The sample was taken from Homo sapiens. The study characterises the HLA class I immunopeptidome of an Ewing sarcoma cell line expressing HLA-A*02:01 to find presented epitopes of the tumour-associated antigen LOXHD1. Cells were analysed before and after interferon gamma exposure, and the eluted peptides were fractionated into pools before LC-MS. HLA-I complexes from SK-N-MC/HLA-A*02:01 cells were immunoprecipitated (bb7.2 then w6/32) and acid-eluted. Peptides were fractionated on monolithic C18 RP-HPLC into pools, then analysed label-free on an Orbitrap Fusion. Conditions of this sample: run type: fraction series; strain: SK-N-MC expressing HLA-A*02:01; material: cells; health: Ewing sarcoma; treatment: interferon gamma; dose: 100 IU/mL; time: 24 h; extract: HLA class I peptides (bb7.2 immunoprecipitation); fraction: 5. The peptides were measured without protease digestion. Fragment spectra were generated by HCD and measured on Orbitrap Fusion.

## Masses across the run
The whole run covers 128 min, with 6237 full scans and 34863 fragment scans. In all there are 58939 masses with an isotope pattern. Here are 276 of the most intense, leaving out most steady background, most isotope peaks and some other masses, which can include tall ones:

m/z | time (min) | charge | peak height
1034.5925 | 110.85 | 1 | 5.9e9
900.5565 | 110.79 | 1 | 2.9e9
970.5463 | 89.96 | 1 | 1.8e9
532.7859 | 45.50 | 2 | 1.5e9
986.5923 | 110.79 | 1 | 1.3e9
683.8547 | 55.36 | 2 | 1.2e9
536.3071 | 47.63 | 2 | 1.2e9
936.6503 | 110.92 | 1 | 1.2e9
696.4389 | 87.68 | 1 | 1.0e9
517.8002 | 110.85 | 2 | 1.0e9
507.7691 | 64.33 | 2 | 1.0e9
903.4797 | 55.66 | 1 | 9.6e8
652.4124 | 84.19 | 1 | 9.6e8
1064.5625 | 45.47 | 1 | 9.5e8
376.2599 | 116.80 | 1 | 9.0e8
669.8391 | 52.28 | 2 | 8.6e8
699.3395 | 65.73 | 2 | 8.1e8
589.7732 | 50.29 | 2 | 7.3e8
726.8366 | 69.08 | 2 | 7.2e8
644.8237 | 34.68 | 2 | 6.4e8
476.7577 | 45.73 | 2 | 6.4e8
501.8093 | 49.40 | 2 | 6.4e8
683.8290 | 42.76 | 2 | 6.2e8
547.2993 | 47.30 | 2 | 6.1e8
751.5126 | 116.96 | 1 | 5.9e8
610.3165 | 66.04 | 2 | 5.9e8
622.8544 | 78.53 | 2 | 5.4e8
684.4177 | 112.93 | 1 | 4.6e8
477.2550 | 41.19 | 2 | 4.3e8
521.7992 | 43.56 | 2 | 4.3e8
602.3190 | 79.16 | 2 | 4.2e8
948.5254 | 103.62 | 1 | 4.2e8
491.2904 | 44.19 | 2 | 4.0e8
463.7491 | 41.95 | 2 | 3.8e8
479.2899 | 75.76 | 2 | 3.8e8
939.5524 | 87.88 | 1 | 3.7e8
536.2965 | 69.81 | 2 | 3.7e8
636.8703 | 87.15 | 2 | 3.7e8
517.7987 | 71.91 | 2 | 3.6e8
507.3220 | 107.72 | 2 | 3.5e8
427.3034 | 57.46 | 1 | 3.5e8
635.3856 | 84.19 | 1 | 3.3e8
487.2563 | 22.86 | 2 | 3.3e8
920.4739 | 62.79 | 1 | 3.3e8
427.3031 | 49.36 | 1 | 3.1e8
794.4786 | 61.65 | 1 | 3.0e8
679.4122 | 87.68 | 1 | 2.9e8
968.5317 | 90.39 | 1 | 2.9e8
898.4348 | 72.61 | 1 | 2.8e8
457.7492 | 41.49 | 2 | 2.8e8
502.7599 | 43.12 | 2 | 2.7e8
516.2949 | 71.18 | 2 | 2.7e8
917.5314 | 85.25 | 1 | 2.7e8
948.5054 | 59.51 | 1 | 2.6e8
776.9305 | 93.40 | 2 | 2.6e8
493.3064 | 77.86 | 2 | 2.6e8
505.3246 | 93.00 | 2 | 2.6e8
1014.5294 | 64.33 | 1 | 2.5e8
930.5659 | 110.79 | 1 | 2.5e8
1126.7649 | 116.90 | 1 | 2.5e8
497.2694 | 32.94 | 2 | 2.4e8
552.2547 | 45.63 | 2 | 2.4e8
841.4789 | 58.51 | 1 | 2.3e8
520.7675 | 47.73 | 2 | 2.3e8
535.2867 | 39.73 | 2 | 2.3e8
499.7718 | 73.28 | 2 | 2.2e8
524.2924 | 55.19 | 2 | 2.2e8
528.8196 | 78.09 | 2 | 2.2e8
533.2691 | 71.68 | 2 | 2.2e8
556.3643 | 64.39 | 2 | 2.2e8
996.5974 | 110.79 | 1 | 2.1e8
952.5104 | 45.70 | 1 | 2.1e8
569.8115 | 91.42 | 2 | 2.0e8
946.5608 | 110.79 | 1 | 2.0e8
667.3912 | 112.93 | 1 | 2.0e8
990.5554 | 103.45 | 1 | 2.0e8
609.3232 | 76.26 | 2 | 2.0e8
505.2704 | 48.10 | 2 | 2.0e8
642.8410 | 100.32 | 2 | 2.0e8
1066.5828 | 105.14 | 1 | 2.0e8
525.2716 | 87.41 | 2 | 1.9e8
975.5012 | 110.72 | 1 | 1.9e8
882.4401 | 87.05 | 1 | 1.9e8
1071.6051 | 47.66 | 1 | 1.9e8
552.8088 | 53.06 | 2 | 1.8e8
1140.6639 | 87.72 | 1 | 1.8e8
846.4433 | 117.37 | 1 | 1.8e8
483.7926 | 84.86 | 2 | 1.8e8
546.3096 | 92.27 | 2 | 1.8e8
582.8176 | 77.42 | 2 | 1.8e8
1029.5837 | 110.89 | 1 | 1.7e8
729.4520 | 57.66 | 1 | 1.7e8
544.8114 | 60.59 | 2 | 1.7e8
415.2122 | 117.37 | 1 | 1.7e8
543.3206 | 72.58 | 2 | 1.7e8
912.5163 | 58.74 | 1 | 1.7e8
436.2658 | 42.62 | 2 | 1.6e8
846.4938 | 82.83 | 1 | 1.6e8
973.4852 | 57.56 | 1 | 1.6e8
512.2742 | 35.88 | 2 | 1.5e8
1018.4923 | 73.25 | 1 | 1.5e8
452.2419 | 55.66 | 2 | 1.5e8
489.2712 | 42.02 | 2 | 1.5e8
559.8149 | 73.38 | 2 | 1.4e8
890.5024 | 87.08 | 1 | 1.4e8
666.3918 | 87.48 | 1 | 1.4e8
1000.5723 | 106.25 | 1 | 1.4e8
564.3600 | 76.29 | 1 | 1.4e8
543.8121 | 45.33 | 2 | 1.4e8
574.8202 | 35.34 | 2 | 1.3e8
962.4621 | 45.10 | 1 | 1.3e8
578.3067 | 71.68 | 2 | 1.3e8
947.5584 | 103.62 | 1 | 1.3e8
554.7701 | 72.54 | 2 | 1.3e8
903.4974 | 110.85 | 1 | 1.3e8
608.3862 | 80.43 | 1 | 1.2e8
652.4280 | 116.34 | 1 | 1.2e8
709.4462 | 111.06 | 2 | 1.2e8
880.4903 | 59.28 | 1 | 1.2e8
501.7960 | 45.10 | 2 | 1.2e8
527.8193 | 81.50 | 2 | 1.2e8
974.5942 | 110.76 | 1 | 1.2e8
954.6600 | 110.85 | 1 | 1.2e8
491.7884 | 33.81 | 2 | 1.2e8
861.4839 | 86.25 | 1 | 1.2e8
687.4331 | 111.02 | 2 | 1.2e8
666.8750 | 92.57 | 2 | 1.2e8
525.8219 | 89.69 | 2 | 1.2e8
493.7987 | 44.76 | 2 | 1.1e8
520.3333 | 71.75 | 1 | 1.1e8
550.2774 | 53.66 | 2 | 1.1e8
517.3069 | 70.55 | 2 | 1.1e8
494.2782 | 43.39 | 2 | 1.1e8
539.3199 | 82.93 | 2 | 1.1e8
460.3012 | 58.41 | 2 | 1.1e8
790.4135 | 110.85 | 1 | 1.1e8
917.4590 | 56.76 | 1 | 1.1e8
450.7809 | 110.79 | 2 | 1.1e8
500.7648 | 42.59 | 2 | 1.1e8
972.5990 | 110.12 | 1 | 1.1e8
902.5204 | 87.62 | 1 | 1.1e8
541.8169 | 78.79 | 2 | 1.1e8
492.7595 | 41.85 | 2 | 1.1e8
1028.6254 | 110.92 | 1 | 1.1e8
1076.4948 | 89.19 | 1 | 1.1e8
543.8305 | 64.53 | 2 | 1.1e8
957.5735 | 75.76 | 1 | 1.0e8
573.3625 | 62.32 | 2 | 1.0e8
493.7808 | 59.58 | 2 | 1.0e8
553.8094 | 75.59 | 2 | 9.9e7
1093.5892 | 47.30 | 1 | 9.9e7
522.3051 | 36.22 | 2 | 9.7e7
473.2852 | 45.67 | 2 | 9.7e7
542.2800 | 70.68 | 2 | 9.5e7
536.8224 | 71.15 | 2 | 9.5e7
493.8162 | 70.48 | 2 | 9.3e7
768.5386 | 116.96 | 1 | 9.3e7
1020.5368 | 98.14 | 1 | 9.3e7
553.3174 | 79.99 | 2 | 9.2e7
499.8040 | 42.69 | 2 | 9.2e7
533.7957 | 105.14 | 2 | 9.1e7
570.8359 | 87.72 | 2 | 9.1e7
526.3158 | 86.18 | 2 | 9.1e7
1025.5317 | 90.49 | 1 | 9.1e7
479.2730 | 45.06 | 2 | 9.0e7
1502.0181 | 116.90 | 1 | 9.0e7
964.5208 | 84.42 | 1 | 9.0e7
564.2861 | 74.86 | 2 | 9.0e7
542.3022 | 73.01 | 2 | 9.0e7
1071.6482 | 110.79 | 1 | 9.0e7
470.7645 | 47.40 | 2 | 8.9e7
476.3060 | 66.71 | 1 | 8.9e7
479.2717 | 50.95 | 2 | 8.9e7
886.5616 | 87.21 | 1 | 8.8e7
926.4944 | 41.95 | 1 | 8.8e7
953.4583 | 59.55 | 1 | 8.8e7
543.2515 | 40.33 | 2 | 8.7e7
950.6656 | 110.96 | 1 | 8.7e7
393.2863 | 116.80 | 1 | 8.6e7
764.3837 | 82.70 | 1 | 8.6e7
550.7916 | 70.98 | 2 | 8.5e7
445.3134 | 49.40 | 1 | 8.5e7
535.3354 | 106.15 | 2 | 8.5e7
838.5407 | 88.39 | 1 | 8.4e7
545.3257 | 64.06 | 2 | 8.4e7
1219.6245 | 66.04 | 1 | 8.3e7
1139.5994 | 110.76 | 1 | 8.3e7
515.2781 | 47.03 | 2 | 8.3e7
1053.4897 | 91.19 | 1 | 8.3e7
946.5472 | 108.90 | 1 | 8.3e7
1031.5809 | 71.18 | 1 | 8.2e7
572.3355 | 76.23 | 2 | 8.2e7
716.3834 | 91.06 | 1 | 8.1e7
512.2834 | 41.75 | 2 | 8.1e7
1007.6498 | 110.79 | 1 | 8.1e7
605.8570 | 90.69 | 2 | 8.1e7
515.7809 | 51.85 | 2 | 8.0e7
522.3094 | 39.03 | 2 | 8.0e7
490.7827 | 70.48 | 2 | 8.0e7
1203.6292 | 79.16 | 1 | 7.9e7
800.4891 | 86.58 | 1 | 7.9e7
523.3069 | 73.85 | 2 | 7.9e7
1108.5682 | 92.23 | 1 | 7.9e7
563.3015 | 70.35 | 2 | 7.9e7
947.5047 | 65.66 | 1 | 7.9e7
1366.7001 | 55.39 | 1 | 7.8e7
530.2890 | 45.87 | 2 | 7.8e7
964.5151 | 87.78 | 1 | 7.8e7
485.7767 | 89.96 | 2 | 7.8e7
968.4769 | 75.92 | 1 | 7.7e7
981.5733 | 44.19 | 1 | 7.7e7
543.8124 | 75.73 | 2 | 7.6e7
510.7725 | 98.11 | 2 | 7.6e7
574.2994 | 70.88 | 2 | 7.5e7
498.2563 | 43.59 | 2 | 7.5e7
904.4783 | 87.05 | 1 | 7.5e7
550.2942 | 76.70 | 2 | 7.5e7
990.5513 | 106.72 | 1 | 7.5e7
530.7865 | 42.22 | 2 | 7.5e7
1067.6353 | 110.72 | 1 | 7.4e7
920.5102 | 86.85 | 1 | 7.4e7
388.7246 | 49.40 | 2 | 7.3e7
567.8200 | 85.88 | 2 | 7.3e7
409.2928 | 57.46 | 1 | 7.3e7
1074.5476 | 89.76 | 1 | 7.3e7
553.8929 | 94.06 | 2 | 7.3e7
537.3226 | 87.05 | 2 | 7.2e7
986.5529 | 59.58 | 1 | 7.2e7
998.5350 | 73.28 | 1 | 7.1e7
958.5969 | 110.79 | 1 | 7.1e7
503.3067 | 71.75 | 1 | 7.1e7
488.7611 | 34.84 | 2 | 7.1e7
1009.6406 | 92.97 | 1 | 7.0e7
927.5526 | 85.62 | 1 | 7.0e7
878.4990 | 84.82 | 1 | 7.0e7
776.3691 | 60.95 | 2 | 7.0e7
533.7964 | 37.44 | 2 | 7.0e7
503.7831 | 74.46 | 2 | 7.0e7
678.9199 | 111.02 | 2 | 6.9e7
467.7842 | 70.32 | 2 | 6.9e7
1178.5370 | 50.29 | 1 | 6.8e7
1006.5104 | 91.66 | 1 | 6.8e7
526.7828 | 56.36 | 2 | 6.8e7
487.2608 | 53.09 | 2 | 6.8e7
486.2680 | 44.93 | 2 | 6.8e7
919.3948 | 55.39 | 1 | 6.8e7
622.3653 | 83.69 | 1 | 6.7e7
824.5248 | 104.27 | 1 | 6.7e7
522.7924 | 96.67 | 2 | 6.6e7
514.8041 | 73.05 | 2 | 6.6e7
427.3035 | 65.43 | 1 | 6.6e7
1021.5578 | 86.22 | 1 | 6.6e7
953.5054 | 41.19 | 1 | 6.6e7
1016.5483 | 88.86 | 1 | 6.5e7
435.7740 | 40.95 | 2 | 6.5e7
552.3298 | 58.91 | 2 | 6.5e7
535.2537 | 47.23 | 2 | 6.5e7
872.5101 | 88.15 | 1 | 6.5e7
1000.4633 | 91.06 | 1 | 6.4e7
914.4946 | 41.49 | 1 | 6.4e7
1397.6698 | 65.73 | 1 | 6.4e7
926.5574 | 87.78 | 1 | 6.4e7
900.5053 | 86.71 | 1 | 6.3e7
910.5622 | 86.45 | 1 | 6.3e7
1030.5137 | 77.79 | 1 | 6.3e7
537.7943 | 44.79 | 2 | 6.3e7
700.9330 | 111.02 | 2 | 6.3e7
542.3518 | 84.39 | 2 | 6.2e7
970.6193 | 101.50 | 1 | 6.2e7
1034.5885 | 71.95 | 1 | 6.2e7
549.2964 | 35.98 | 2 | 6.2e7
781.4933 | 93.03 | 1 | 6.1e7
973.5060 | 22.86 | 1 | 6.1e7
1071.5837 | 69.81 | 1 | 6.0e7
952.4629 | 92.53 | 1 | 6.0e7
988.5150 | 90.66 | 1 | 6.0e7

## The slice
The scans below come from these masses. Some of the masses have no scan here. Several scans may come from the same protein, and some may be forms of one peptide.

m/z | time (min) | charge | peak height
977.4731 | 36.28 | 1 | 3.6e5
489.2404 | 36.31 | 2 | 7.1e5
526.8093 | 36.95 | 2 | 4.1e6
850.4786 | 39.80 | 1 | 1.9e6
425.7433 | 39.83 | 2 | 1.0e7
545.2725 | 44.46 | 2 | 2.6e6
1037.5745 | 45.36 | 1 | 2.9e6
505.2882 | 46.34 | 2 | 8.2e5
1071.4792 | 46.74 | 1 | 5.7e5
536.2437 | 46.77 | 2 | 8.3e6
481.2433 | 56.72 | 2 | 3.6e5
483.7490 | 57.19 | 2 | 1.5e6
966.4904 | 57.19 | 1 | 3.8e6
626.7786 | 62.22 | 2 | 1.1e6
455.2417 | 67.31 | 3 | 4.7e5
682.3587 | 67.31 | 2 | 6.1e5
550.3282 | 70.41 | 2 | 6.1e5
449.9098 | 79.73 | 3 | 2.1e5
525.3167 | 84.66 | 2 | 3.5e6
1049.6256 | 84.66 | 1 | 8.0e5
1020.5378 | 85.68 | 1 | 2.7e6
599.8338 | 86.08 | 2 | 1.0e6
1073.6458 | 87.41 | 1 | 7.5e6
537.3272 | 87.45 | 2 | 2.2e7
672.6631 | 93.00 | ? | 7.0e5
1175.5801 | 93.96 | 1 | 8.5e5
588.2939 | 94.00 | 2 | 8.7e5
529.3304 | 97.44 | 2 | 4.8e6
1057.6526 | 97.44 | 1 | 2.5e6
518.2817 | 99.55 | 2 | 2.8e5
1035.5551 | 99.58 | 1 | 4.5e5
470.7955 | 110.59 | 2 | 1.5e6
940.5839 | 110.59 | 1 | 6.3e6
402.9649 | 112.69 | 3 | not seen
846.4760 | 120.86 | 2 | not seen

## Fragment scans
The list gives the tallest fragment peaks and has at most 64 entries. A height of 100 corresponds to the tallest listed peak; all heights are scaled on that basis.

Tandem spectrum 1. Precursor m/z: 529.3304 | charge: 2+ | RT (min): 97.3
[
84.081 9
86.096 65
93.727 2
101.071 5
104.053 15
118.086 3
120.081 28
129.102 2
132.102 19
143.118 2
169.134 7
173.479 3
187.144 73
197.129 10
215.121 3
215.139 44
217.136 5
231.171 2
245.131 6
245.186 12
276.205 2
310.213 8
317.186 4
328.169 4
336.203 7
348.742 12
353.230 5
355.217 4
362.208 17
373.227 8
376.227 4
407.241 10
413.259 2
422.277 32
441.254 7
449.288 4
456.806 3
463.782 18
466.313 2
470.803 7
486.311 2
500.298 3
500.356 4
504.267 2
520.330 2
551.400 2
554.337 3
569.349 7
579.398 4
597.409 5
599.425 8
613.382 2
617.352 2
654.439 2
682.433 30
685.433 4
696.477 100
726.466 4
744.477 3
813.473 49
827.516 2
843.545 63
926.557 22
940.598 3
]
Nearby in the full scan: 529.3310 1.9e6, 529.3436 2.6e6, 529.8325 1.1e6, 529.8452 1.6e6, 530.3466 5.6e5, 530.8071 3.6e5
Match: KLMPVIMII
Reliability: confident, 99%
Competing matches: n/a
Fragment assignments: {"immonium L/I": 86.096, "b7": 813.473, "b6": 682.433, "b8": 926.557, "y1": 132.102, "b8++": 463.782, "immonium M": 104.053, "y2": 245.186, "b7++": 407.241, "immonium K-NH3": 84.081, "internal-PVI": 310.213, "b3": 373.227, "b5": 569.349, "internal-LMPV": 441.254, "b3-H2O": 355.217, "y6": 685.433, "y3": 376.227, "internal-MPV": 328.169, "internal-PVIMI": 554.337, "a6": 654.439}
Looks chimeric with: TLFPVRLLV, 2+, precursor 529.34. Ions: y1 118.086, b2 215.139, y2 231.171, b3 362.208, y4 500.356, y5 599.425, y6 696.477, b7 827.516, y7 843.545, b8 940.598

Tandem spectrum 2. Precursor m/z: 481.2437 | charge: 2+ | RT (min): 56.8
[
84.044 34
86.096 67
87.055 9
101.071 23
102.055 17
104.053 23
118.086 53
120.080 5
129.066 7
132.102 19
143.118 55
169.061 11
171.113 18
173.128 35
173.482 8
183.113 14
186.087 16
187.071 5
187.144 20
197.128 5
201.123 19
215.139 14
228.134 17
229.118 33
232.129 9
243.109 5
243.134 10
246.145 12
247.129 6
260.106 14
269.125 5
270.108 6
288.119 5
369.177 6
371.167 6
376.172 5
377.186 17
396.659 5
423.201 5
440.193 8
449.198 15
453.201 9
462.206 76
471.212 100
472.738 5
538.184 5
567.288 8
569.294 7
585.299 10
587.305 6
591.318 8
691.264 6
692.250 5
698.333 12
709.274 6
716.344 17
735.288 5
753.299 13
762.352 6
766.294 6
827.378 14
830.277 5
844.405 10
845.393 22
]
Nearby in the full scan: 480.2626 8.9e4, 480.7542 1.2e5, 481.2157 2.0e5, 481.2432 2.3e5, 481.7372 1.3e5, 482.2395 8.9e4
Match: GQGQTIMQV
Reliability: confident, 98%
Competing matches: n/a
Fragment assignments: {"immonium L/I": 86.096, "y1": 118.086, "immonium Q-NH3": 84.044, "y2-NH3": 229.118, "immonium Q": 101.071, "immonium M": 104.053, "y3": 377.186, "b7": 716.344, "y2-H2O": 228.134, "b2": 186.087, "b8-NH3": 827.378, "y2": 246.145, "b7-H2O": 698.333, "b2-NH3": 169.061, "b8": 844.405, "b6": 585.299, "b6-H2O": 567.288, "y5": 591.318, "b4": 371.167, "b3": 243.109}

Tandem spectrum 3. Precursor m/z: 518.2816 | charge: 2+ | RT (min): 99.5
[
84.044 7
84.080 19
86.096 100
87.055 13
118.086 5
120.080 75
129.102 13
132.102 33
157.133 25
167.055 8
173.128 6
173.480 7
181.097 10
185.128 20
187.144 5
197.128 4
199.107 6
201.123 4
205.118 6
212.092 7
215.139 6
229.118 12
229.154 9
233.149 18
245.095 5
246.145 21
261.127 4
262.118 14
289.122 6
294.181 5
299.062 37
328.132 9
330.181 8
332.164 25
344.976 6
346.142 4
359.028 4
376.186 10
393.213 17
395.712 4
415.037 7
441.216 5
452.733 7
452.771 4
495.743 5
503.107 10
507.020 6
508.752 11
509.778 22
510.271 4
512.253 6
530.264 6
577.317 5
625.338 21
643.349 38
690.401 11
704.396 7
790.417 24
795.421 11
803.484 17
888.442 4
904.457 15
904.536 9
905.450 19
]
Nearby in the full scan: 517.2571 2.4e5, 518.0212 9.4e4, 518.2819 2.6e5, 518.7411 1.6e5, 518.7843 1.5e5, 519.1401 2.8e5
Match: AIM[Oxidation]PTIFNL
Reliability: confident, 99%
Competing matches: n/a
Fragment assignments: {"immonium L/I": 86.096, "immonium F": 120.080, "b6": 643.349, "y1": 132.102, "b3": 332.164, "a2": 157.133, "b7": 790.417, "y2": 246.145, "b6-H2O": 625.338, "b2": 185.128, "y3": 393.213, "b8": 904.457, "internal-FN": 262.118, "immonium N": 87.055, "y2-NH3": 229.118, "internal-PT-H2O": 181.097, "y3-NH3": 376.186, "internal-M[Oxidation]PT-H2O": 328.132, "y6": 704.396, "b5-H2O": 512.253, "b5": 530.264, "internal-TI": 215.139, "internal-PT": 199.107, "internal-M[Oxidation]P": 245.095, "internal-TI-CO": 187.144, "internal-IM[Oxidation]": 261.127, "internal-TI-H2O": 197.128, "internal-M[Oxidation]PT": 346.142}
Looks chimeric with: KLFGMIITI, 2+, precursor 518.32. Ions: y2 233.149, b5 577.317, b6 690.401, b7 803.484, b8 904.536

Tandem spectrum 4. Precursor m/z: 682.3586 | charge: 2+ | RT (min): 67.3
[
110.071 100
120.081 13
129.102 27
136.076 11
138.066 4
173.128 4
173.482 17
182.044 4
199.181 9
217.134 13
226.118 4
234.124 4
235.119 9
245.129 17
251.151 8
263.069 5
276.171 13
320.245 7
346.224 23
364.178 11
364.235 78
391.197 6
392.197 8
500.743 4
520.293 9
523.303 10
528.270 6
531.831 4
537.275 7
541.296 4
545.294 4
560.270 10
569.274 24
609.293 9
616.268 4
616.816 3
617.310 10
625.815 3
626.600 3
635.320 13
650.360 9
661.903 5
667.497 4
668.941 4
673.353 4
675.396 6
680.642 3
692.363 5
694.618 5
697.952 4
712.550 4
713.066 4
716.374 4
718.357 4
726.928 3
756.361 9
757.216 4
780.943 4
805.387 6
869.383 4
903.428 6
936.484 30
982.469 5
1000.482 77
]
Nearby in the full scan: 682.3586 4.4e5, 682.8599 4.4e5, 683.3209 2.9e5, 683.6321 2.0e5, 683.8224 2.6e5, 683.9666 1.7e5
Match: LLHPFFKDM[Oxidation]SL
Reliability: confident, 99%
Competing matches: n/a
Fragment assignments: {"immonium H": 110.071, "b3": 364.235, "y8": 1000.482, "y8-CH4SO": 936.484, "y9++": 569.274, "b3-H2O": 346.224, "internal-PF": 245.129, "internal-FK": 276.171, "immonium F": 120.081, "internal-PF-CO": 217.134, "internal-PFFKD": 635.320, "y9-H2O++": 560.270, "y6": 756.361, "precursor-CH4SO++": 650.360, "internal-HP": 235.119, "y5": 609.293, "a2": 199.181, "internal-PFFK": 520.293, "internal-LH": 251.151, "internal-PFF": 392.197, "y9-CH4SO++": 537.275, "y7": 903.428, "internal-FKD": 391.197, "y8-H2O": 982.469, "internal-DM[Oxidation]": 263.069, "y6-CH4SO": 692.363, "y8++": 500.743, "y5-CH4SO": 545.294, "precursor-H2O++": 673.353, "y10++": 625.815, "b10++": 616.816}

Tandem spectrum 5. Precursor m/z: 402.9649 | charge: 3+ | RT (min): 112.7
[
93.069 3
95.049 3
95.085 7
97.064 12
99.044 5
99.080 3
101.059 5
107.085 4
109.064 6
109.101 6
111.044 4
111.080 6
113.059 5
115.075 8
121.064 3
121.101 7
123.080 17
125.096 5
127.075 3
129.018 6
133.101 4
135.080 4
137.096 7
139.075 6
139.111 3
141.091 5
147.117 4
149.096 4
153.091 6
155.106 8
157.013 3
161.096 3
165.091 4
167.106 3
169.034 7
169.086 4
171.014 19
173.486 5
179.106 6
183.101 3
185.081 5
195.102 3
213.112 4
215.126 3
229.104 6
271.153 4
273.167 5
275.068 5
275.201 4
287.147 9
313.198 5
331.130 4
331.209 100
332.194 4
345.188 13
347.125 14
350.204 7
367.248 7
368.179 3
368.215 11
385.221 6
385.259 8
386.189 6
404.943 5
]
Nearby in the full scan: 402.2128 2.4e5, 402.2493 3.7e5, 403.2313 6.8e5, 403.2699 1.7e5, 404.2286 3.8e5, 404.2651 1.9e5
Match: unassigned

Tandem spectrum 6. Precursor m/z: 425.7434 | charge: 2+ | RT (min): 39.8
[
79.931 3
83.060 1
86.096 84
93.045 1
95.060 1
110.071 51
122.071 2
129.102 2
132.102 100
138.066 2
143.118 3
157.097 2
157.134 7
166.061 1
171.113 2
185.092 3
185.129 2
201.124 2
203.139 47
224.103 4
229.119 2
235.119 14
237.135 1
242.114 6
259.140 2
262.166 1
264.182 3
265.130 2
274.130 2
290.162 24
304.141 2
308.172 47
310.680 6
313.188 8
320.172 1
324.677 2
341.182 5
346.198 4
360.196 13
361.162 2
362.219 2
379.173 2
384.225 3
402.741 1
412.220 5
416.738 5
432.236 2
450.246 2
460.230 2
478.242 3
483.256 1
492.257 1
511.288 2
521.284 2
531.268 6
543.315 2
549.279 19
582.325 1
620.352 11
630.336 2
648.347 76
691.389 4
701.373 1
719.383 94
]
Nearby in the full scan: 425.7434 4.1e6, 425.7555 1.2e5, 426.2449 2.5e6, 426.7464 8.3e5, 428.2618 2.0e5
Match: AVHPSGVAL
Reliability: confident, 98%
Competing matches: n/a
Fragment assignments: {"y1": 132.102, "b8": 719.383, "immonium L/I": 86.096, "b7": 648.347, "immonium H": 110.071, "y2": 203.139, "b3": 308.172, "b3-H2O": 290.162, "b6": 549.279, "internal-HP": 235.119, "b8++": 360.196, "a7": 620.352, "internal-PSG": 242.114, "b6-H2O": 531.268, "precursor-H2O++": 416.738, "internal-PSGV": 341.182, "internal-PSGVA": 412.220, "internal-PSG-H2O": 224.103, "a8": 691.389, "a2": 143.118, "internal-PS": 185.092, "a6": 521.284, "b7++": 324.677, "b7-H2O": 630.336, "internal-HPSG": 379.173, "internal-GV": 157.097, "internal-GV-CO": 129.102, "b2": 171.113, "y6": 543.315, "y2-H2O": 185.129, "b5": 492.257, "b8-H2O": 701.373, "internal-VH": 237.135}

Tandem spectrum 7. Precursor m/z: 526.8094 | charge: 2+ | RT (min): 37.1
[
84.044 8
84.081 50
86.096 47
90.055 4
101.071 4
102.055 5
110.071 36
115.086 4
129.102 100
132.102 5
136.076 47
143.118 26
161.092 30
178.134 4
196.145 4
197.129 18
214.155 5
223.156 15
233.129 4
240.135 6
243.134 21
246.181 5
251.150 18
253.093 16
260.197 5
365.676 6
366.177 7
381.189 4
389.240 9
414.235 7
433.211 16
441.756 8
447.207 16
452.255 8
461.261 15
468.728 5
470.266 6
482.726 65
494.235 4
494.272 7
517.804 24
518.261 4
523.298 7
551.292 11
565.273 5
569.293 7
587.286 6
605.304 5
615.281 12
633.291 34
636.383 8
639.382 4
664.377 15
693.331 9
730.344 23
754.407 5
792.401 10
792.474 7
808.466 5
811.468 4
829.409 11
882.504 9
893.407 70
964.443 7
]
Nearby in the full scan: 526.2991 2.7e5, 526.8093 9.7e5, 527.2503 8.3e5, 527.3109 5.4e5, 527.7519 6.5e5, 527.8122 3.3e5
Match: GLKDHIKEI
Reliability: likely, 75%
Competing matches: GLKDHLKEI, unlikely, 25%
These differ only by I and L, which have the same mass.
Fragment assignments (first sequence): {"immonium K-NH3": 84.081, "immonium L/I": 86.096, "immonium H": 110.071, "a2": 143.118, "precursor-H2O++": 517.804, "y2-H2O": 243.134, "b6": 664.377, "b8++": 461.261, "b5": 551.292, "y7": 882.504, "y3": 389.240, "a6": 636.383, "b8-H2O++": 452.255, "immonium E-H2O": 84.044, "y7++": 441.756, "internal-LKDH": 494.272, "b7": 792.474, "a5": 523.298, "internal-DHI": 366.177, "b4": 414.235, "y6": 754.407, "y1": 132.102, "immonium E": 102.055, "internal-KDH": 381.189, "y5": 639.382}

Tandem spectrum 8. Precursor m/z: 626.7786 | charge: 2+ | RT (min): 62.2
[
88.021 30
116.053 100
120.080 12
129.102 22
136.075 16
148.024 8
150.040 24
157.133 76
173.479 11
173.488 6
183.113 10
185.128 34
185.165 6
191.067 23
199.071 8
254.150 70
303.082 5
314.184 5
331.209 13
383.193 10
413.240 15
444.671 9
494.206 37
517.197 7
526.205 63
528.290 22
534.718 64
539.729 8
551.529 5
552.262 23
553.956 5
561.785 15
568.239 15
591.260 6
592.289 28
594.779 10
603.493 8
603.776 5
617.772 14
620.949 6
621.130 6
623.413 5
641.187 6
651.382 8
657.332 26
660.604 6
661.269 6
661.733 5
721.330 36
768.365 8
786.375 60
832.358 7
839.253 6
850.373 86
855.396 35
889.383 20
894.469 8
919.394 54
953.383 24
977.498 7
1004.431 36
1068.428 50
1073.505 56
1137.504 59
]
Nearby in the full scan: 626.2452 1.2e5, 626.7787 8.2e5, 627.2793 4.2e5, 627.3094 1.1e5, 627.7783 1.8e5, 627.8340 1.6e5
Match: unassigned

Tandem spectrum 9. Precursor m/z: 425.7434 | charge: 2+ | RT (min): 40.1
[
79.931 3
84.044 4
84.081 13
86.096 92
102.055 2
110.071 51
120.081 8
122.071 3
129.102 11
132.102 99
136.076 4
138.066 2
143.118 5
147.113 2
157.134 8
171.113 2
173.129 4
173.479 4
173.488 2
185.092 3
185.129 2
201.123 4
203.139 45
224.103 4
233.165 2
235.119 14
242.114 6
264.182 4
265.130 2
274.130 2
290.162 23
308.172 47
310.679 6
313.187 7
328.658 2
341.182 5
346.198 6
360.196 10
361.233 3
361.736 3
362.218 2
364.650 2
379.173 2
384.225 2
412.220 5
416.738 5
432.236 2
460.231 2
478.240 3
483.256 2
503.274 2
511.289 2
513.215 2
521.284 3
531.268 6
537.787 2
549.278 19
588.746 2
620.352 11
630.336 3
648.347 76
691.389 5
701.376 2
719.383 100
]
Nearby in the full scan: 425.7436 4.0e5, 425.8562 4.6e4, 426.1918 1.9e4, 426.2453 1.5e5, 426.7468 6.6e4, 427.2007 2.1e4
The same precursor as scan 6 and at about the same time. Recurring here: scan 6's b2, b3, b6, b7, b8, b8++, y1 and y2.
Match: AVHPSGVAL
Reliability: confident, 98%
Competing matches: n/a
Fragment assignments: {"b8": 719.383, "y1": 132.102, "immonium L/I": 86.096, "b7": 648.347, "immonium H": 110.071, "b3": 308.172, "y2": 203.139, "b3-H2O": 290.162, "b6": 549.278, "internal-HP": 235.119, "a7": 620.352, "b8++": 360.196, "internal-PSG": 242.114, "b6-H2O": 531.268, "internal-PSGVA": 412.220, "a8": 691.389, "a2": 143.118, "internal-PSGV": 341.182, "precursor-H2O++": 416.738, "internal-PSG-H2O": 224.103, "b7-H2O": 630.336, "internal-PS": 185.092, "a6": 521.284, "internal-HPSG": 379.173, "b2": 171.113, "y2-H2O": 185.129, "b8-H2O": 701.376}

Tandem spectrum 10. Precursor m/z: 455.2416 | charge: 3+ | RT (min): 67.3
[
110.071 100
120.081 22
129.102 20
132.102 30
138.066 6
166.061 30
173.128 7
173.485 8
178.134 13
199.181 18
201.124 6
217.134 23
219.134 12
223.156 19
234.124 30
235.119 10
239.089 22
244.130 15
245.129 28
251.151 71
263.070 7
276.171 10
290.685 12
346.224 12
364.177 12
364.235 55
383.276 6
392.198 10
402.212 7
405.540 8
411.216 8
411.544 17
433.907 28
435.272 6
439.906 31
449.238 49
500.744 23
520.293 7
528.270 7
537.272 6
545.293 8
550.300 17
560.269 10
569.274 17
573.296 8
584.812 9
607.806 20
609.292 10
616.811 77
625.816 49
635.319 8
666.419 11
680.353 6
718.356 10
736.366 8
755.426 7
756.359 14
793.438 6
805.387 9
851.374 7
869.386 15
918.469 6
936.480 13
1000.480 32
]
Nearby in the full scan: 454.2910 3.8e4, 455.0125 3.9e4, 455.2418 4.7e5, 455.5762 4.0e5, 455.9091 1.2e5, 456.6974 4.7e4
The same neutral mass as scan 4, at another charge and at about the same time. Shared peaks include that scan's b3, b10++, y5, y6, y8, y8++, y9++ and y10++.
Match: LLHPFFKDM[Oxidation]SL
Reliability: confident, 99%
Competing matches: n/a
Fragment assignments: {"immonium H": 110.071, "b10++": 616.811, "internal-LH": 251.151, "b3": 364.235, "y10++": 625.816, "precursor-H2O+++": 449.238, "y8": 1000.480, "y1": 132.102, "internal-PF": 245.129, "precursor-CH4SO+++": 433.907, "y8++": 500.744, "internal-PF-CO": 217.134, "immonium F": 120.081, "b10-H2O++": 607.806, "internal-LH-CO": 223.156, "a2": 199.181, "y9++": 569.274, "internal-KD": 244.130, "y6": 756.359, "y8-CH4SO": 936.480, "b3-H2O": 346.224, "y2": 219.134, "internal-HP": 235.119, "y5": 609.292, "internal-FK": 276.171, "internal-PFF": 392.198, "y9-H2O++": 560.269, "b9++": 573.296, "y5-CH4SO": 545.293, "internal-PFFKD": 635.319, "b6": 755.426, "internal-DM[Oxidation]": 263.070, "internal-PFFK": 520.293, "y2-H2O": 201.124, "y9-CH4SO++": 537.272}

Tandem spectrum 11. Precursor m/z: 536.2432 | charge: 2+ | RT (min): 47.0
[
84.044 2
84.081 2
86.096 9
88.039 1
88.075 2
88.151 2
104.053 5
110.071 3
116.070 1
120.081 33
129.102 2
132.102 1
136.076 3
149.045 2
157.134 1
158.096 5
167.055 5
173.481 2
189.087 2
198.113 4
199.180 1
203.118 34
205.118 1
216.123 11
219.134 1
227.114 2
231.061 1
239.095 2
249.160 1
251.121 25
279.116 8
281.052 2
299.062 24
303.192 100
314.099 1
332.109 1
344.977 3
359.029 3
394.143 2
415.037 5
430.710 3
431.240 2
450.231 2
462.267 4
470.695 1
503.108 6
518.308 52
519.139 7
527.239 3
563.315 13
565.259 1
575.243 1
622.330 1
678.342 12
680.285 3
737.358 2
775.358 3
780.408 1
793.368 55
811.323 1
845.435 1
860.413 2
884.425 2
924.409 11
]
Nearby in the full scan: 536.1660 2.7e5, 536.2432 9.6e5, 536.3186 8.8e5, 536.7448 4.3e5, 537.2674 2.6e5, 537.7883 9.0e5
Match: FMDDTSRSI
Reliability: confident, 99%
Competing matches: n/a
Fragment assignments: {"y7": 793.368, "immonium F": 120.081, "a2": 251.121, "y5": 563.315, "y6": 678.342, "y8": 924.409, "immonium L/I": 86.096, "b2": 279.116, "immonium M": 104.053, "y4": 462.267, "precursor-H2O++": 527.239, "y7-H2O": 775.358, "b3": 394.143, "y2": 219.134, "b8++": 470.695, "y1": 132.102, "internal-DDT": 332.109, "immonium D": 88.039, "internal-DDT-H2O": 314.099}

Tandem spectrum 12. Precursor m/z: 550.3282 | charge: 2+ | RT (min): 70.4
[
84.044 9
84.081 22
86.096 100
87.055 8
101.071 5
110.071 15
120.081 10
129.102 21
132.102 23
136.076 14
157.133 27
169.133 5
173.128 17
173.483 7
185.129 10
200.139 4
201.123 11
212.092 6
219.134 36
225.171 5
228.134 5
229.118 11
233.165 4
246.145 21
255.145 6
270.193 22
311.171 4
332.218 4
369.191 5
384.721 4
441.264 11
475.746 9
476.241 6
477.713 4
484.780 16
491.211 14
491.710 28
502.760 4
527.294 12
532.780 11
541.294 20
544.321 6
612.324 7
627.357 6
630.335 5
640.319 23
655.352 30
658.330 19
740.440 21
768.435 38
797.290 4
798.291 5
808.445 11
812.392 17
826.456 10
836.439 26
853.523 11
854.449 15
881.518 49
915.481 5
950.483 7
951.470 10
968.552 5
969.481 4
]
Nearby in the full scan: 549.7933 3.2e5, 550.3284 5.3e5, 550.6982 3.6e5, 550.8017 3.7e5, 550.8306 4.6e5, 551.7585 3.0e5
Match: RLQEQILSL
Reliability: confident, 99%
Competing matches: n/a
Fragment assignments: {"immonium L/I": 86.096, "b7": 881.518, "b6": 768.435, "y2": 219.134, "b5": 655.352, "y1": 132.102, "b2": 270.193, "a6": 740.440, "b8++": 484.780, "b4": 527.294, "y2-H2O": 201.123, "b7++": 441.264, "a7": 853.523, "immonium E-H2O": 84.044, "a5": 627.357, "b4-H2O++": 255.145, "immonium Q": 101.071, "b8": 968.552, "y3": 332.218, "b6++": 384.721}

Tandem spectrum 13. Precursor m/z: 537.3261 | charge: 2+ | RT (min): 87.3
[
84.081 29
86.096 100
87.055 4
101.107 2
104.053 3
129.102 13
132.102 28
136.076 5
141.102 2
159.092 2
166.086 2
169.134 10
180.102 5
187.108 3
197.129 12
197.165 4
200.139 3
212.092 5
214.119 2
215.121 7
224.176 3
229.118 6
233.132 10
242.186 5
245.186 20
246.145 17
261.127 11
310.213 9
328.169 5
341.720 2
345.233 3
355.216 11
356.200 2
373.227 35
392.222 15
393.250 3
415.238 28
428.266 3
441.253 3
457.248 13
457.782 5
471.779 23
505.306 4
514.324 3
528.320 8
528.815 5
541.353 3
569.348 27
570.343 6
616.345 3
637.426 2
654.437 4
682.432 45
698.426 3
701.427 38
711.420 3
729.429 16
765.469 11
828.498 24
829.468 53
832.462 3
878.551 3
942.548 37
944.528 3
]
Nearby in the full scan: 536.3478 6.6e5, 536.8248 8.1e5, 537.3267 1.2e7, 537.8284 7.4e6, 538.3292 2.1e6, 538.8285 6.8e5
Compared with scan 1, this peptide measures about 15.99 Da heavier. The peaks in common include that scan's b3, b5, b6, y1 and y2. Shifted by that mass, divided by the ion's charge: scan 1's b7 to 829.468, b7++ to 415.238, b8 to 942.548, b8++ to 471.779, y3 to 392.222.
Match: KLMPVIM[Oxidation]II
Reliability: confident, 99%
Competing matches: n/a
Fragment assignments: {"immonium L/I": 86.096, "b7": 829.468, "b6": 682.432, "y6": 701.427, "b8": 942.548, "b3": 373.227, "immonium K-NH3": 84.081, "y1": 132.102, "b7++": 415.238, "b5": 569.348, "b8++": 471.779, "y2": 245.186, "y3": 392.222, "internal-PVIM[Oxidation]": 457.248, "internal-PV": 197.129, "internal-IM[Oxidation]": 261.127, "b7-CH4SO": 765.469, "b3-H2O": 355.216, "internal-PV-CO": 169.134, "internal-IM[Oxidation]-CO": 233.132, "internal-PVI": 310.213, "precursor-H2O++": 528.320, "b2": 242.186, "precursor-NH3++": 528.815, "internal-MPV": 328.169, "y4": 505.306, "a6": 654.437, "a5": 541.353, "internal-LMPV": 441.253, "y7": 832.462, "b2-H2O": 224.176, "b8-CH4SO": 878.551, "immonium M": 104.053, "a3": 345.233, "y6-CH4SO": 637.426, "b6++": 341.720, "b3-NH3": 356.200, "a1": 101.107}

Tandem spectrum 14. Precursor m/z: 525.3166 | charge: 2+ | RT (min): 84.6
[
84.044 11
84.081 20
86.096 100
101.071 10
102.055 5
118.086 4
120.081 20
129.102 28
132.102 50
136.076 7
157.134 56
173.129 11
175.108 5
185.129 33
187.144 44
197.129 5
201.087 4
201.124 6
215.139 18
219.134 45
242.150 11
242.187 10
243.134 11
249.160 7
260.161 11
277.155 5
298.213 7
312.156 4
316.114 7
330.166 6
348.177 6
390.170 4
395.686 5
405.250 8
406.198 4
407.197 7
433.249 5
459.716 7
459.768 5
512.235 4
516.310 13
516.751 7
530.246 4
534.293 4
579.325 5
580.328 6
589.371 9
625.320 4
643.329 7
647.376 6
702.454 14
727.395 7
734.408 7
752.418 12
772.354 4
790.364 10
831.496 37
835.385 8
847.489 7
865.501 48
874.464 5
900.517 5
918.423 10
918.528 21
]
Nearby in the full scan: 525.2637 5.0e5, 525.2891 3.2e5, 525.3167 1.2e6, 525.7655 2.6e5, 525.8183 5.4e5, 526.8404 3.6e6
Match: AILKYIESL
Reliability: confident, 99%
Competing matches: n/a
Fragment assignments: {"immonium L/I": 86.096, "a2": 157.134, "y1": 132.102, "y7": 865.501, "y2": 219.134, "b7": 831.496, "b2": 185.129, "b8": 918.528, "immonium K-NH3": 84.081, "b6": 702.454, "precursor-H2O++": 516.310, "y6": 752.418, "internal-IE": 243.134, "immonium E-H2O": 84.044, "internal-LK": 242.187, "b5": 589.371, "internal-LKY": 405.250, "y7-H2O": 847.489, "internal-YI-CO": 249.160, "b3": 298.213, "y6-H2O": 734.408, "immonium Y": 136.076, "y2-H2O": 201.124, "y3": 348.177, "y3-H2O": 330.166, "b8++": 459.768, "b8-H2O": 900.517, "immonium E": 102.055, "internal-YI": 277.155, "internal-KYIE": 534.293, "internal-YIE": 406.198}
Looks chimeric with: TLAEDLM[Oxidation]QL, 2+, precursor 525.26. Ions: b2 215.139, y2 260.161, y3 407.197, b5 530.246, b6 643.329, b7 790.364, y7 835.385, b8 918.423

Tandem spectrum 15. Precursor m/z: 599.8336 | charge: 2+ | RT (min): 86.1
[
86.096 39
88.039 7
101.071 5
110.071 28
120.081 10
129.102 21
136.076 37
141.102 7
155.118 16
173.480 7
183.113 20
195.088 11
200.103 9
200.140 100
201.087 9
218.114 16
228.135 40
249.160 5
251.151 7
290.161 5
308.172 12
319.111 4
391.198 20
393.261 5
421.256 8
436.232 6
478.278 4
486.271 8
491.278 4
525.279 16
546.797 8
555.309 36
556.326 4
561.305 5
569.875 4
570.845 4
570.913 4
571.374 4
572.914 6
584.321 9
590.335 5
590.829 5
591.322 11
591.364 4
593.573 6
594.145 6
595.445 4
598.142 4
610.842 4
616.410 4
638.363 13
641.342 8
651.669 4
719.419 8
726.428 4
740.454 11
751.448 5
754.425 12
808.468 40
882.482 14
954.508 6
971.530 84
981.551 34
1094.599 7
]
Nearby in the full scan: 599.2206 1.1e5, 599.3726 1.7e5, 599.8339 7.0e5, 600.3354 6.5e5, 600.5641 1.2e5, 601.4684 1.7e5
Match: NLYGLLHGLQA
Reliability: confident, 99%
Competing matches: n/a
Fragment assignments: {"a2": 200.140, "y9": 971.530, "b2": 228.135, "y8": 808.468, "immonium L/I": 86.096, "immonium Y": 136.076, "b10++": 555.309, "b9": 981.551, "immonium H": 110.071, "b3": 391.198, "y5": 525.279, "y2": 218.114, "y6": 638.363, "internal-LHG": 308.172, "internal-HG": 195.088, "precursor-NH3++": 591.322, "y2-H2O": 200.103, "y2-NH3": 201.087, "internal-GLLH": 421.256, "y9++": 486.271, "b10-NH3++": 546.797, "internal-LH": 251.151, "y9-NH3": 954.508, "internal-HGLQ": 436.232, "b5": 561.305, "precursor-H2O++": 590.829, "y7": 751.448, "immonium Q": 101.071, "b9++": 491.278}

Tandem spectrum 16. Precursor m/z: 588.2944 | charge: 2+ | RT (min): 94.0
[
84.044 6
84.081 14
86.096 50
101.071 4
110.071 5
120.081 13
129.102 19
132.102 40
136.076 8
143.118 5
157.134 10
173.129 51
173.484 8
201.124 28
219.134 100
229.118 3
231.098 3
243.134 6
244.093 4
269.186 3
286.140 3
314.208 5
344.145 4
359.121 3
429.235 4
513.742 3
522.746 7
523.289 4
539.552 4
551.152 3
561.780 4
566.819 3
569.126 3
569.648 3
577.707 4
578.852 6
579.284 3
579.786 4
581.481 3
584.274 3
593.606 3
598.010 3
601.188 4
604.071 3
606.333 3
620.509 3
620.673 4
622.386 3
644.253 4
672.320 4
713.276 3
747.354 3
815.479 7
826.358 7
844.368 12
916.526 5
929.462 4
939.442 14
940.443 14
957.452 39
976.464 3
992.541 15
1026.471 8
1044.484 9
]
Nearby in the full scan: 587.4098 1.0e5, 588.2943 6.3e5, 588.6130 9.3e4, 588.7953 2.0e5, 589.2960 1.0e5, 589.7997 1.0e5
Match: SLLDDQDGISL
Reliability: confident, 99%
Competing matches: n/a
Fragment assignments: {"y2": 219.134, "a2": 173.129, "immonium L/I": 86.096, "y1": 132.102, "b9": 957.452, "b2": 201.124, "b9-H2O 13C": 940.443, "b9-H2O": 939.442, "b8": 844.368, "b10": 1044.484, "b10-H2O": 1026.471, "b8-H2O": 826.358, "immonium Q-NH3": 84.044, "b3": 314.208, "b4": 429.235, "b6": 672.320, "internal-DQ": 244.093, "precursor-NH3++": 579.786, "a9": 929.462, "immonium Q": 101.071, "internal-LDD": 344.145, "internal-DDQ": 359.121, "internal-DGI": 286.140, "y7": 747.354, "internal-LD": 229.118, "precursor-H2O++": 579.284}

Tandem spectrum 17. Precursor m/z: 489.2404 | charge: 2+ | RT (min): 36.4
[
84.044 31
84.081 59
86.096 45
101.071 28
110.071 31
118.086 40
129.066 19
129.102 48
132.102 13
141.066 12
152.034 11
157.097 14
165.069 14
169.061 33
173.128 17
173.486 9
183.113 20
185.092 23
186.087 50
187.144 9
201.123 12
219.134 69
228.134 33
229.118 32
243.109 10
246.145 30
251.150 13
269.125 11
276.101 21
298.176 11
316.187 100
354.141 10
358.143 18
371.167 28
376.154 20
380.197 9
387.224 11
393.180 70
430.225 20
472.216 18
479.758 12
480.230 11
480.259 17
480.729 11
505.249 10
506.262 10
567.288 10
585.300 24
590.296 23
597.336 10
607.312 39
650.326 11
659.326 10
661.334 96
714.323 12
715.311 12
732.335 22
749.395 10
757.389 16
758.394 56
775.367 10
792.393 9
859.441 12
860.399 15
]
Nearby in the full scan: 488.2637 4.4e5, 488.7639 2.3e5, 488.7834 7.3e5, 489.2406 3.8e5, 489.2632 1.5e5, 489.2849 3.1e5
Against scan 2, this peptide measures about 15.99 Da heavier. Recurring here: scan 2's b2, b3, b4, b6, y1 and y2. Moved by the same mass: scan 2's b7 to 732.335, b8 to 860.399, y3 to 393.180, y5 to 607.312.
Match: GQGQTIM[Oxidation]QV
Reliability: confident, 99%
Competing matches: n/a
Fragment assignments: {"y3": 393.180, "b2": 186.087, "immonium L/I": 86.096, "y1": 118.086, "y5": 607.312, "y2-H2O": 228.134, "b2-NH3": 169.061, "y2-NH3": 229.118, "immonium Q-NH3": 84.044, "y2": 246.145, "b4": 371.167, "immonium Q": 101.071, "b6": 585.300, "b7": 732.335, "y3-NH3": 376.154, "b5": 472.216, "b8": 860.399, "b7-H2O": 714.323, "b7-NH3": 715.311, "precursor-NH3++": 480.729, "precursor-H2O++": 480.230, "y4": 506.262, "b3": 243.109, "b6-H2O": 567.288, "b4-NH3": 354.141, "y7-NH3": 775.367, "y7": 792.393}

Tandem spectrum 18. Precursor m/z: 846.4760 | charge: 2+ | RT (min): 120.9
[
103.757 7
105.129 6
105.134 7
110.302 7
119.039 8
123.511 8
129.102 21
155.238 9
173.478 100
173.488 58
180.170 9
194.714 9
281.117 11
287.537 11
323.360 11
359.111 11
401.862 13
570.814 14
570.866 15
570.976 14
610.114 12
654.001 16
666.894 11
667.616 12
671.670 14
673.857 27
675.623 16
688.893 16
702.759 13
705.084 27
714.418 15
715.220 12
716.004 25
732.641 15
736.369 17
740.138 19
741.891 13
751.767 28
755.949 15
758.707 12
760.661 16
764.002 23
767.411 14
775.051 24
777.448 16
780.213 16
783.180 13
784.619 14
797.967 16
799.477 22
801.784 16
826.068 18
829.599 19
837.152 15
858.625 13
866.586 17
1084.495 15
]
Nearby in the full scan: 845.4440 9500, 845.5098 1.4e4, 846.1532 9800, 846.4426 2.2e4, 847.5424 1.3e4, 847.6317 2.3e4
Match: no confident match

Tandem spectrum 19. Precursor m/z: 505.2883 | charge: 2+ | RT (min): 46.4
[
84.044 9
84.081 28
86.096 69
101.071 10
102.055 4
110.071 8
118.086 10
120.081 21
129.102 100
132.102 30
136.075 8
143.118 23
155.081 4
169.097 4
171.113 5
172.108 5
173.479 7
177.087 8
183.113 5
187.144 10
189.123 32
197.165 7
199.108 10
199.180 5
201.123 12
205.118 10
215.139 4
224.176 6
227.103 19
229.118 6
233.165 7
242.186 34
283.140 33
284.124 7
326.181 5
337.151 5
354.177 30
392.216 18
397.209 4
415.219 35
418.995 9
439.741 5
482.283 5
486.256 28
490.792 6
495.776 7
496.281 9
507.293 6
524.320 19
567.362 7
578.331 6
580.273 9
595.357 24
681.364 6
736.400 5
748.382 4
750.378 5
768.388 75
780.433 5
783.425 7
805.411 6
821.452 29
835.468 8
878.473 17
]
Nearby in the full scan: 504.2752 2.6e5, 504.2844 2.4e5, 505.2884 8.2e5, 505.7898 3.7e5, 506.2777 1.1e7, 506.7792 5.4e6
Match: KLPGQAPEGL
Reliability: confident, 99%
Competing matches: n/a
Fragment assignments: {"y8": 768.388, "immonium L/I": 86.096, "y4": 415.219, "b2": 242.186, "internal-PGQ": 283.140, "y2": 189.123, "y1": 132.102, "internal-PGQA": 354.177, "b8": 821.452, "immonium K-NH3": 84.081, "y5": 486.256, "b6": 595.357, "internal-PE": 227.103, "b5": 524.320, "b9": 878.473, "immonium Q": 101.071, "internal-PE-CO": 199.108, "precursor-H2O++": 496.281, "immonium E-H2O": 84.044, "internal-PGQAPE": 580.273, "internal-PEG": 284.124, "a6": 567.362, "b5-NH3": 507.293, "b6-NH3": 578.331, "b2-H2O": 224.176, "y8-H2O": 750.378, "y2-H2O": 171.113, "b9++": 439.741, "y4-H2O": 397.209, "internal-AP": 169.097, "internal-PG": 155.081, "immonium E": 102.055}

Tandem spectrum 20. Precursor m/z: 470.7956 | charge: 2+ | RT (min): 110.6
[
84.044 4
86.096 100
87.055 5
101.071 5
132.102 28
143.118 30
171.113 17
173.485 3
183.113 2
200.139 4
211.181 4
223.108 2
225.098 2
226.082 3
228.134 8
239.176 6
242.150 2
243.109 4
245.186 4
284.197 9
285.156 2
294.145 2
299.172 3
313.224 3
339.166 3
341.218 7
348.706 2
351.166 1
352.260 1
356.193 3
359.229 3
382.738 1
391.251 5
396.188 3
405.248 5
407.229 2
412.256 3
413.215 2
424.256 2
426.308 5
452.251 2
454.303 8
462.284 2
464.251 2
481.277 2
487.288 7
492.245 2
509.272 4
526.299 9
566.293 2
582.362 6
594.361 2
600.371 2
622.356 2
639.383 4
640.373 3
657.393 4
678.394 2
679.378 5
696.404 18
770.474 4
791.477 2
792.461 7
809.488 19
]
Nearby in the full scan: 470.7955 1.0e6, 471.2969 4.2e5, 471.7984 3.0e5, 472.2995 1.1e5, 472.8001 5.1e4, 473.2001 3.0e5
Match: GLLGLQNLL
Reliability: probable, 90%
Competing matches: GIIGIQNLI, unlikely, 10%
These differ only by I and L, which have the same mass.
Fragment assignments (first sequence): {"immonium L/I": 86.096, "a2": 143.118, "y1": 132.102, "b8": 809.488, "b7": 696.404, "b2": 171.113, "b3": 284.197, "b5": 454.303, "internal-NL": 228.134, "b4": 341.218, "y4": 487.288, "b8-NH3": 792.461, "b6": 582.362, "a5": 426.308, "b7-NH3": 679.378, "immonium N": 87.055, "immonium Q": 101.071, "y2": 245.186, "internal-QN": 243.109, "immonium Q-NH3": 84.044, "internal-NL-CO": 200.139, "y7": 770.474, "y6": 657.393, "y6-NH3": 640.373, "internal-LQN": 356.193, "y3": 359.229, "internal-GLQ": 299.172, "internal-LGLQ": 412.256, "a4": 313.224, "internal-LQ": 242.150, "b7-H2O": 678.394, "internal-GLQN": 413.215, "precursor-NH3++": 462.284, "y5": 600.371, "b8-H2O": 791.477}

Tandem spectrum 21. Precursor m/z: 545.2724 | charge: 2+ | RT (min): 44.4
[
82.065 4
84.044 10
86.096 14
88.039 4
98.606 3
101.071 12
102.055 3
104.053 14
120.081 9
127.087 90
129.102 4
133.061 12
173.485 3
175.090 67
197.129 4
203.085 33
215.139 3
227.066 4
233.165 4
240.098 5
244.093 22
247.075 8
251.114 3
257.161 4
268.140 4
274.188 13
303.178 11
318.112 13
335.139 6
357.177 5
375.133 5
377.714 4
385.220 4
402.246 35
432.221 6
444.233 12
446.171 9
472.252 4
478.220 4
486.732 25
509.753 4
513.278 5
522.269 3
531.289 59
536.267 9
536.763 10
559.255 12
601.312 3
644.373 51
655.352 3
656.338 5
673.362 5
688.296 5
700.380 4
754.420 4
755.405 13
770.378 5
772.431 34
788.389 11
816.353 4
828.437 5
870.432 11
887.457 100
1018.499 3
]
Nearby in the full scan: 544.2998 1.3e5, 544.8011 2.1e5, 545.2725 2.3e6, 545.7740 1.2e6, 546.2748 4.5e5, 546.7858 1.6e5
Match: AMDQLEQRV
Reliability: confident, 99%
Competing matches: n/a
Fragment assignments: {"y7": 887.457, "a2": 175.090, "y4": 531.289, "y5": 644.373, "y3": 402.246, "y6": 772.431, "b2": 203.085, "b8++": 486.732, "internal-DQ": 244.093, "immonium L/I": 86.096, "immonium M": 104.053, "b3": 318.112, "y2": 274.188, "y6-NH3": 755.405, "immonium Q": 101.071, "y7++": 444.233, "b5": 559.255, "y7-NH3": 870.432, "immonium E-H2O": 84.044, "precursor-NH3++": 536.763, "precursor-H2O++": 536.267, "b4": 446.171, "internal-MD": 247.075, "b6": 688.296, "internal-MDQ": 375.133, "y4-H2O": 513.278, "internal-DQL": 357.177, "y2-NH3": 257.161, "y3-NH3": 385.220, "y8++": 509.753, "b8-NH3++": 478.220, "y6-H2O++": 377.714, "immonium D": 88.039, "b7": 816.353, "y6-H2O": 754.420, "y8": 1018.499, "immonium E": 102.055}

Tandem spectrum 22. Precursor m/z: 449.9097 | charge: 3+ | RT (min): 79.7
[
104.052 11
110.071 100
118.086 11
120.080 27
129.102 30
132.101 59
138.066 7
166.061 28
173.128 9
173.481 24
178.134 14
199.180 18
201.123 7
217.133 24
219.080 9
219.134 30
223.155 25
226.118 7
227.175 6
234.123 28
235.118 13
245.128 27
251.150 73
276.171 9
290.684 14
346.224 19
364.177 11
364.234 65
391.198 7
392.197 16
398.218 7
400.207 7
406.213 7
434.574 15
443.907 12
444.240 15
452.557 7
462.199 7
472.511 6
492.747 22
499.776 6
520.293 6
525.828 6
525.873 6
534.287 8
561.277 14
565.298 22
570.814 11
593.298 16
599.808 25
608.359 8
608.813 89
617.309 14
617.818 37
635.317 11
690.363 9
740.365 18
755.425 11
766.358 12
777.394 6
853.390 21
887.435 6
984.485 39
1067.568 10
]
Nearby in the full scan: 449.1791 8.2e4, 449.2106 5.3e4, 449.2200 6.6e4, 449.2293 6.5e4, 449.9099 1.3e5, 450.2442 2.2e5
Against scan 4, this peptide measures about 16.00 Da lighter. The peaks in common include that scan's b3. Moved by the same mass, divided by the ion's charge: scan 4's b10++ to 608.813, y5 to 593.298, y6 to 740.365, y7 to 887.435, y8 to 984.485.
Match: LLHPFFKDMSL
Reliability: confident, 99%
Competing matches: n/a
Fragment assignments: {"immonium H": 110.071, "b10++": 608.813, "internal-LH": 251.150, "b3": 364.234, "y1": 132.101, "y8": 984.485, "y10++": 617.818, "y2": 219.134, "internal-PF": 245.128, "immonium F": 120.080, "b10-H2O++": 599.808, "internal-LH-CO": 223.155, "internal-PF-CO": 217.133, "y8++": 492.747, "b9++": 565.298, "b3-H2O": 346.224, "y6": 740.365, "a2": 199.180, "y5": 593.298, "internal-PFF": 392.197, "precursor-H2O+++ 13C": 444.240, "y9++": 561.277, "internal-HP": 235.118, "internal-PFFKDM": 766.358, "precursor-H2O+++": 443.907, "b6": 755.425, "internal-PFFKD": 635.317, "immonium M": 104.052, "internal-FK": 276.171, "internal-MS": 219.080, "b5": 608.359, "y2-H2O": 201.123, "internal-FKD": 391.198, "internal-KDMS": 462.199, "b8++": 499.776, "b2": 227.175, "internal-PFFK": 520.293, "y7": 887.435}

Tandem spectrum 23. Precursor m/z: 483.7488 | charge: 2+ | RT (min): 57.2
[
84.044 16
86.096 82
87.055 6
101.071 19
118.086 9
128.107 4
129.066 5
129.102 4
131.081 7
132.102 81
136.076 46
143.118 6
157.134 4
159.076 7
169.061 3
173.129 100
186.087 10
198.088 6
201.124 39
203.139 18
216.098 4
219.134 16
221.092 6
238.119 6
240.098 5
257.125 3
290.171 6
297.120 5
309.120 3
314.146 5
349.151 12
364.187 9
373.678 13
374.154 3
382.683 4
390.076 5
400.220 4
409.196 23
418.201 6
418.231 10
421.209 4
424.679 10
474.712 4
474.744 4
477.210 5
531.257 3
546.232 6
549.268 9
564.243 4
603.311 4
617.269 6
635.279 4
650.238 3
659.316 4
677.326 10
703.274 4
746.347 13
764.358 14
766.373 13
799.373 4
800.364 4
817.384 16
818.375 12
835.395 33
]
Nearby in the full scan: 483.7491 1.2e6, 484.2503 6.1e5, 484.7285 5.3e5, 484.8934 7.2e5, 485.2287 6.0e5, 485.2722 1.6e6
Match: SLYGQQSAL
Reliability: confident, 99%
Competing matches: n/a
Fragment assignments: {"a2": 173.129, "immonium L/I": 86.096, "y1": 132.102, "immonium Y": 136.076, "b2": 201.124, "b8": 835.395, "immonium Q": 101.071, "y2": 203.139, "immonium Q-NH3": 84.044, "b8-H2O": 817.384, "b7": 764.358, "b7-H2O": 746.347, "y7": 766.373, "internal-YGQ": 349.151, "b8-NH3": 818.375, "y4": 418.231, "b6": 677.326, "internal-GQ": 186.087, "b5": 549.268, "b3": 364.187, "internal-SA": 159.076, "internal-SA-CO": 131.081, "internal-YG": 221.092, "internal-QS-H2O": 198.088, "y3": 290.171, "internal-YGQQ": 477.210, "internal-GQQ": 314.146, "internal-QS": 216.098, "b4": 421.209, "y6": 603.311, "precursor-H2O++": 474.744, "b6-H2O": 659.316, "y4-H2O": 400.220, "internal-QQ": 257.125, "b5-H2O": 531.257}

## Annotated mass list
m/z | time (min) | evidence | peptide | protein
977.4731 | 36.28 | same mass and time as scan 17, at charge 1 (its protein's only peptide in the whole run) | GQGQTIM[Oxidation]QV | NFYA (rests on one peptide)
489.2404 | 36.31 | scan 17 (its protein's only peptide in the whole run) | GQGQTIM[Oxidation]QV | NFYA (rests on one peptide)
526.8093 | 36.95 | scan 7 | GLKDHIKEI (I or L uncertain) | GFPT1 (or a close relative)
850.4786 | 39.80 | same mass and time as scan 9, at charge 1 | AVHPSGVAL | ISG15
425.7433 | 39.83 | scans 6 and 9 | AVHPSGVAL | ISG15
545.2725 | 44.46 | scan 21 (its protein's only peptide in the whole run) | AMDQLEQRV | ING3 (rests on one peptide)
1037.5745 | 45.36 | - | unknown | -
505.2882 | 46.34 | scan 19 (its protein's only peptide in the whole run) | KLPGQAPEGL | ZNF609 (rests on one peptide)
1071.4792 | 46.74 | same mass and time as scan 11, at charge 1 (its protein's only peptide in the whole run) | FMDDTSRSI | RPS28 (rests on one peptide)
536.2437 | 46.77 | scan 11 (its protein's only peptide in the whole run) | FMDDTSRSI | RPS28 (rests on one peptide)
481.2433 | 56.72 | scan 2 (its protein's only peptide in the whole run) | GQGQTIMQV | NFYA (rests on one peptide)
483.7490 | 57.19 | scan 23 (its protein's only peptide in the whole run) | SLYGQQSAL | CNOT2 (rests on one peptide)
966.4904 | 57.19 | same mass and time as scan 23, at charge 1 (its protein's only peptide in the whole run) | SLYGQQSAL | CNOT2 (rests on one peptide)
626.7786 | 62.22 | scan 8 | unknown | -
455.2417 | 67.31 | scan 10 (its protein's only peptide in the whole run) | LLHPFFKDM[Oxidation]SL | CDC7 (rests on one peptide)
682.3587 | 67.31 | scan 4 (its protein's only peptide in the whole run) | LLHPFFKDM[Oxidation]SL | CDC7 (rests on one peptide)
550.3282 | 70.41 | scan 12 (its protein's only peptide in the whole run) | RLQEQILSL | MLLT6 (rests on one peptide)
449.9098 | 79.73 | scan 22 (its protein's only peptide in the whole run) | LLHPFFKDMSL | CDC7 (rests on one peptide)
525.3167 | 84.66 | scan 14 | AILKYIESL | CLASP1
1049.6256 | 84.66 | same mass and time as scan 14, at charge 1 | AILKYIESL | CLASP1
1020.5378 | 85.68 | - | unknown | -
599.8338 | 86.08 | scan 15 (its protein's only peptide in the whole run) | NLYGLLHGLQA | ARHGEF2 (rests on one peptide)
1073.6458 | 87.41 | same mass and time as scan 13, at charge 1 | KLMPVIM[Oxidation]II | GFPT1
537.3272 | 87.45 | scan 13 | KLMPVIM[Oxidation]II | GFPT1
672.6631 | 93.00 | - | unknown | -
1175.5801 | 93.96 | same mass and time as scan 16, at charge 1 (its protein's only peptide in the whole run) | SLLDDQDGISL | AXIN1 (rests on one peptide)
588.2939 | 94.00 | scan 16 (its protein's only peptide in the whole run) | SLLDDQDGISL | AXIN1 (rests on one peptide)
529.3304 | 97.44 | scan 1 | KLMPVIMII | GFPT1
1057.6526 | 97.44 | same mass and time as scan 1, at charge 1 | KLMPVIMII | GFPT1
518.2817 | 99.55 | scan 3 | AIM[Oxidation]PTIFNL | CLASP1
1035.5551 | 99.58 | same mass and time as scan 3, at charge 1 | AIM[Oxidation]PTIFNL | CLASP1
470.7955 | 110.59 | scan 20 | GLLGLQNLL | CLASP1 (or a close relative)
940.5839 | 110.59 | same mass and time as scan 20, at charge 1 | GLLGLQNLL | CLASP1 (or a close relative)
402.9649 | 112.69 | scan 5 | unknown | -
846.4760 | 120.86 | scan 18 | unknown | -

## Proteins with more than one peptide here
- Scans 1, 7 and 13: 2 peptides of Glutamine--fructose-6-phosphate aminotransferase [isomerizing] 1 (GFPT1, Q06210). These scans cover residues 373-381 and 603-611 of its 699 residues. 1 of the peptides could also come from a close relative.
- Scans 3, 14 and 20: 3 peptides of CLIP-associating protein 1 (CLASP1, Q7Z460). These scans cover residues 409-417, 875-883 and 997-1005 of its 1538 residues. 1 of the peptides could also come from a close relative.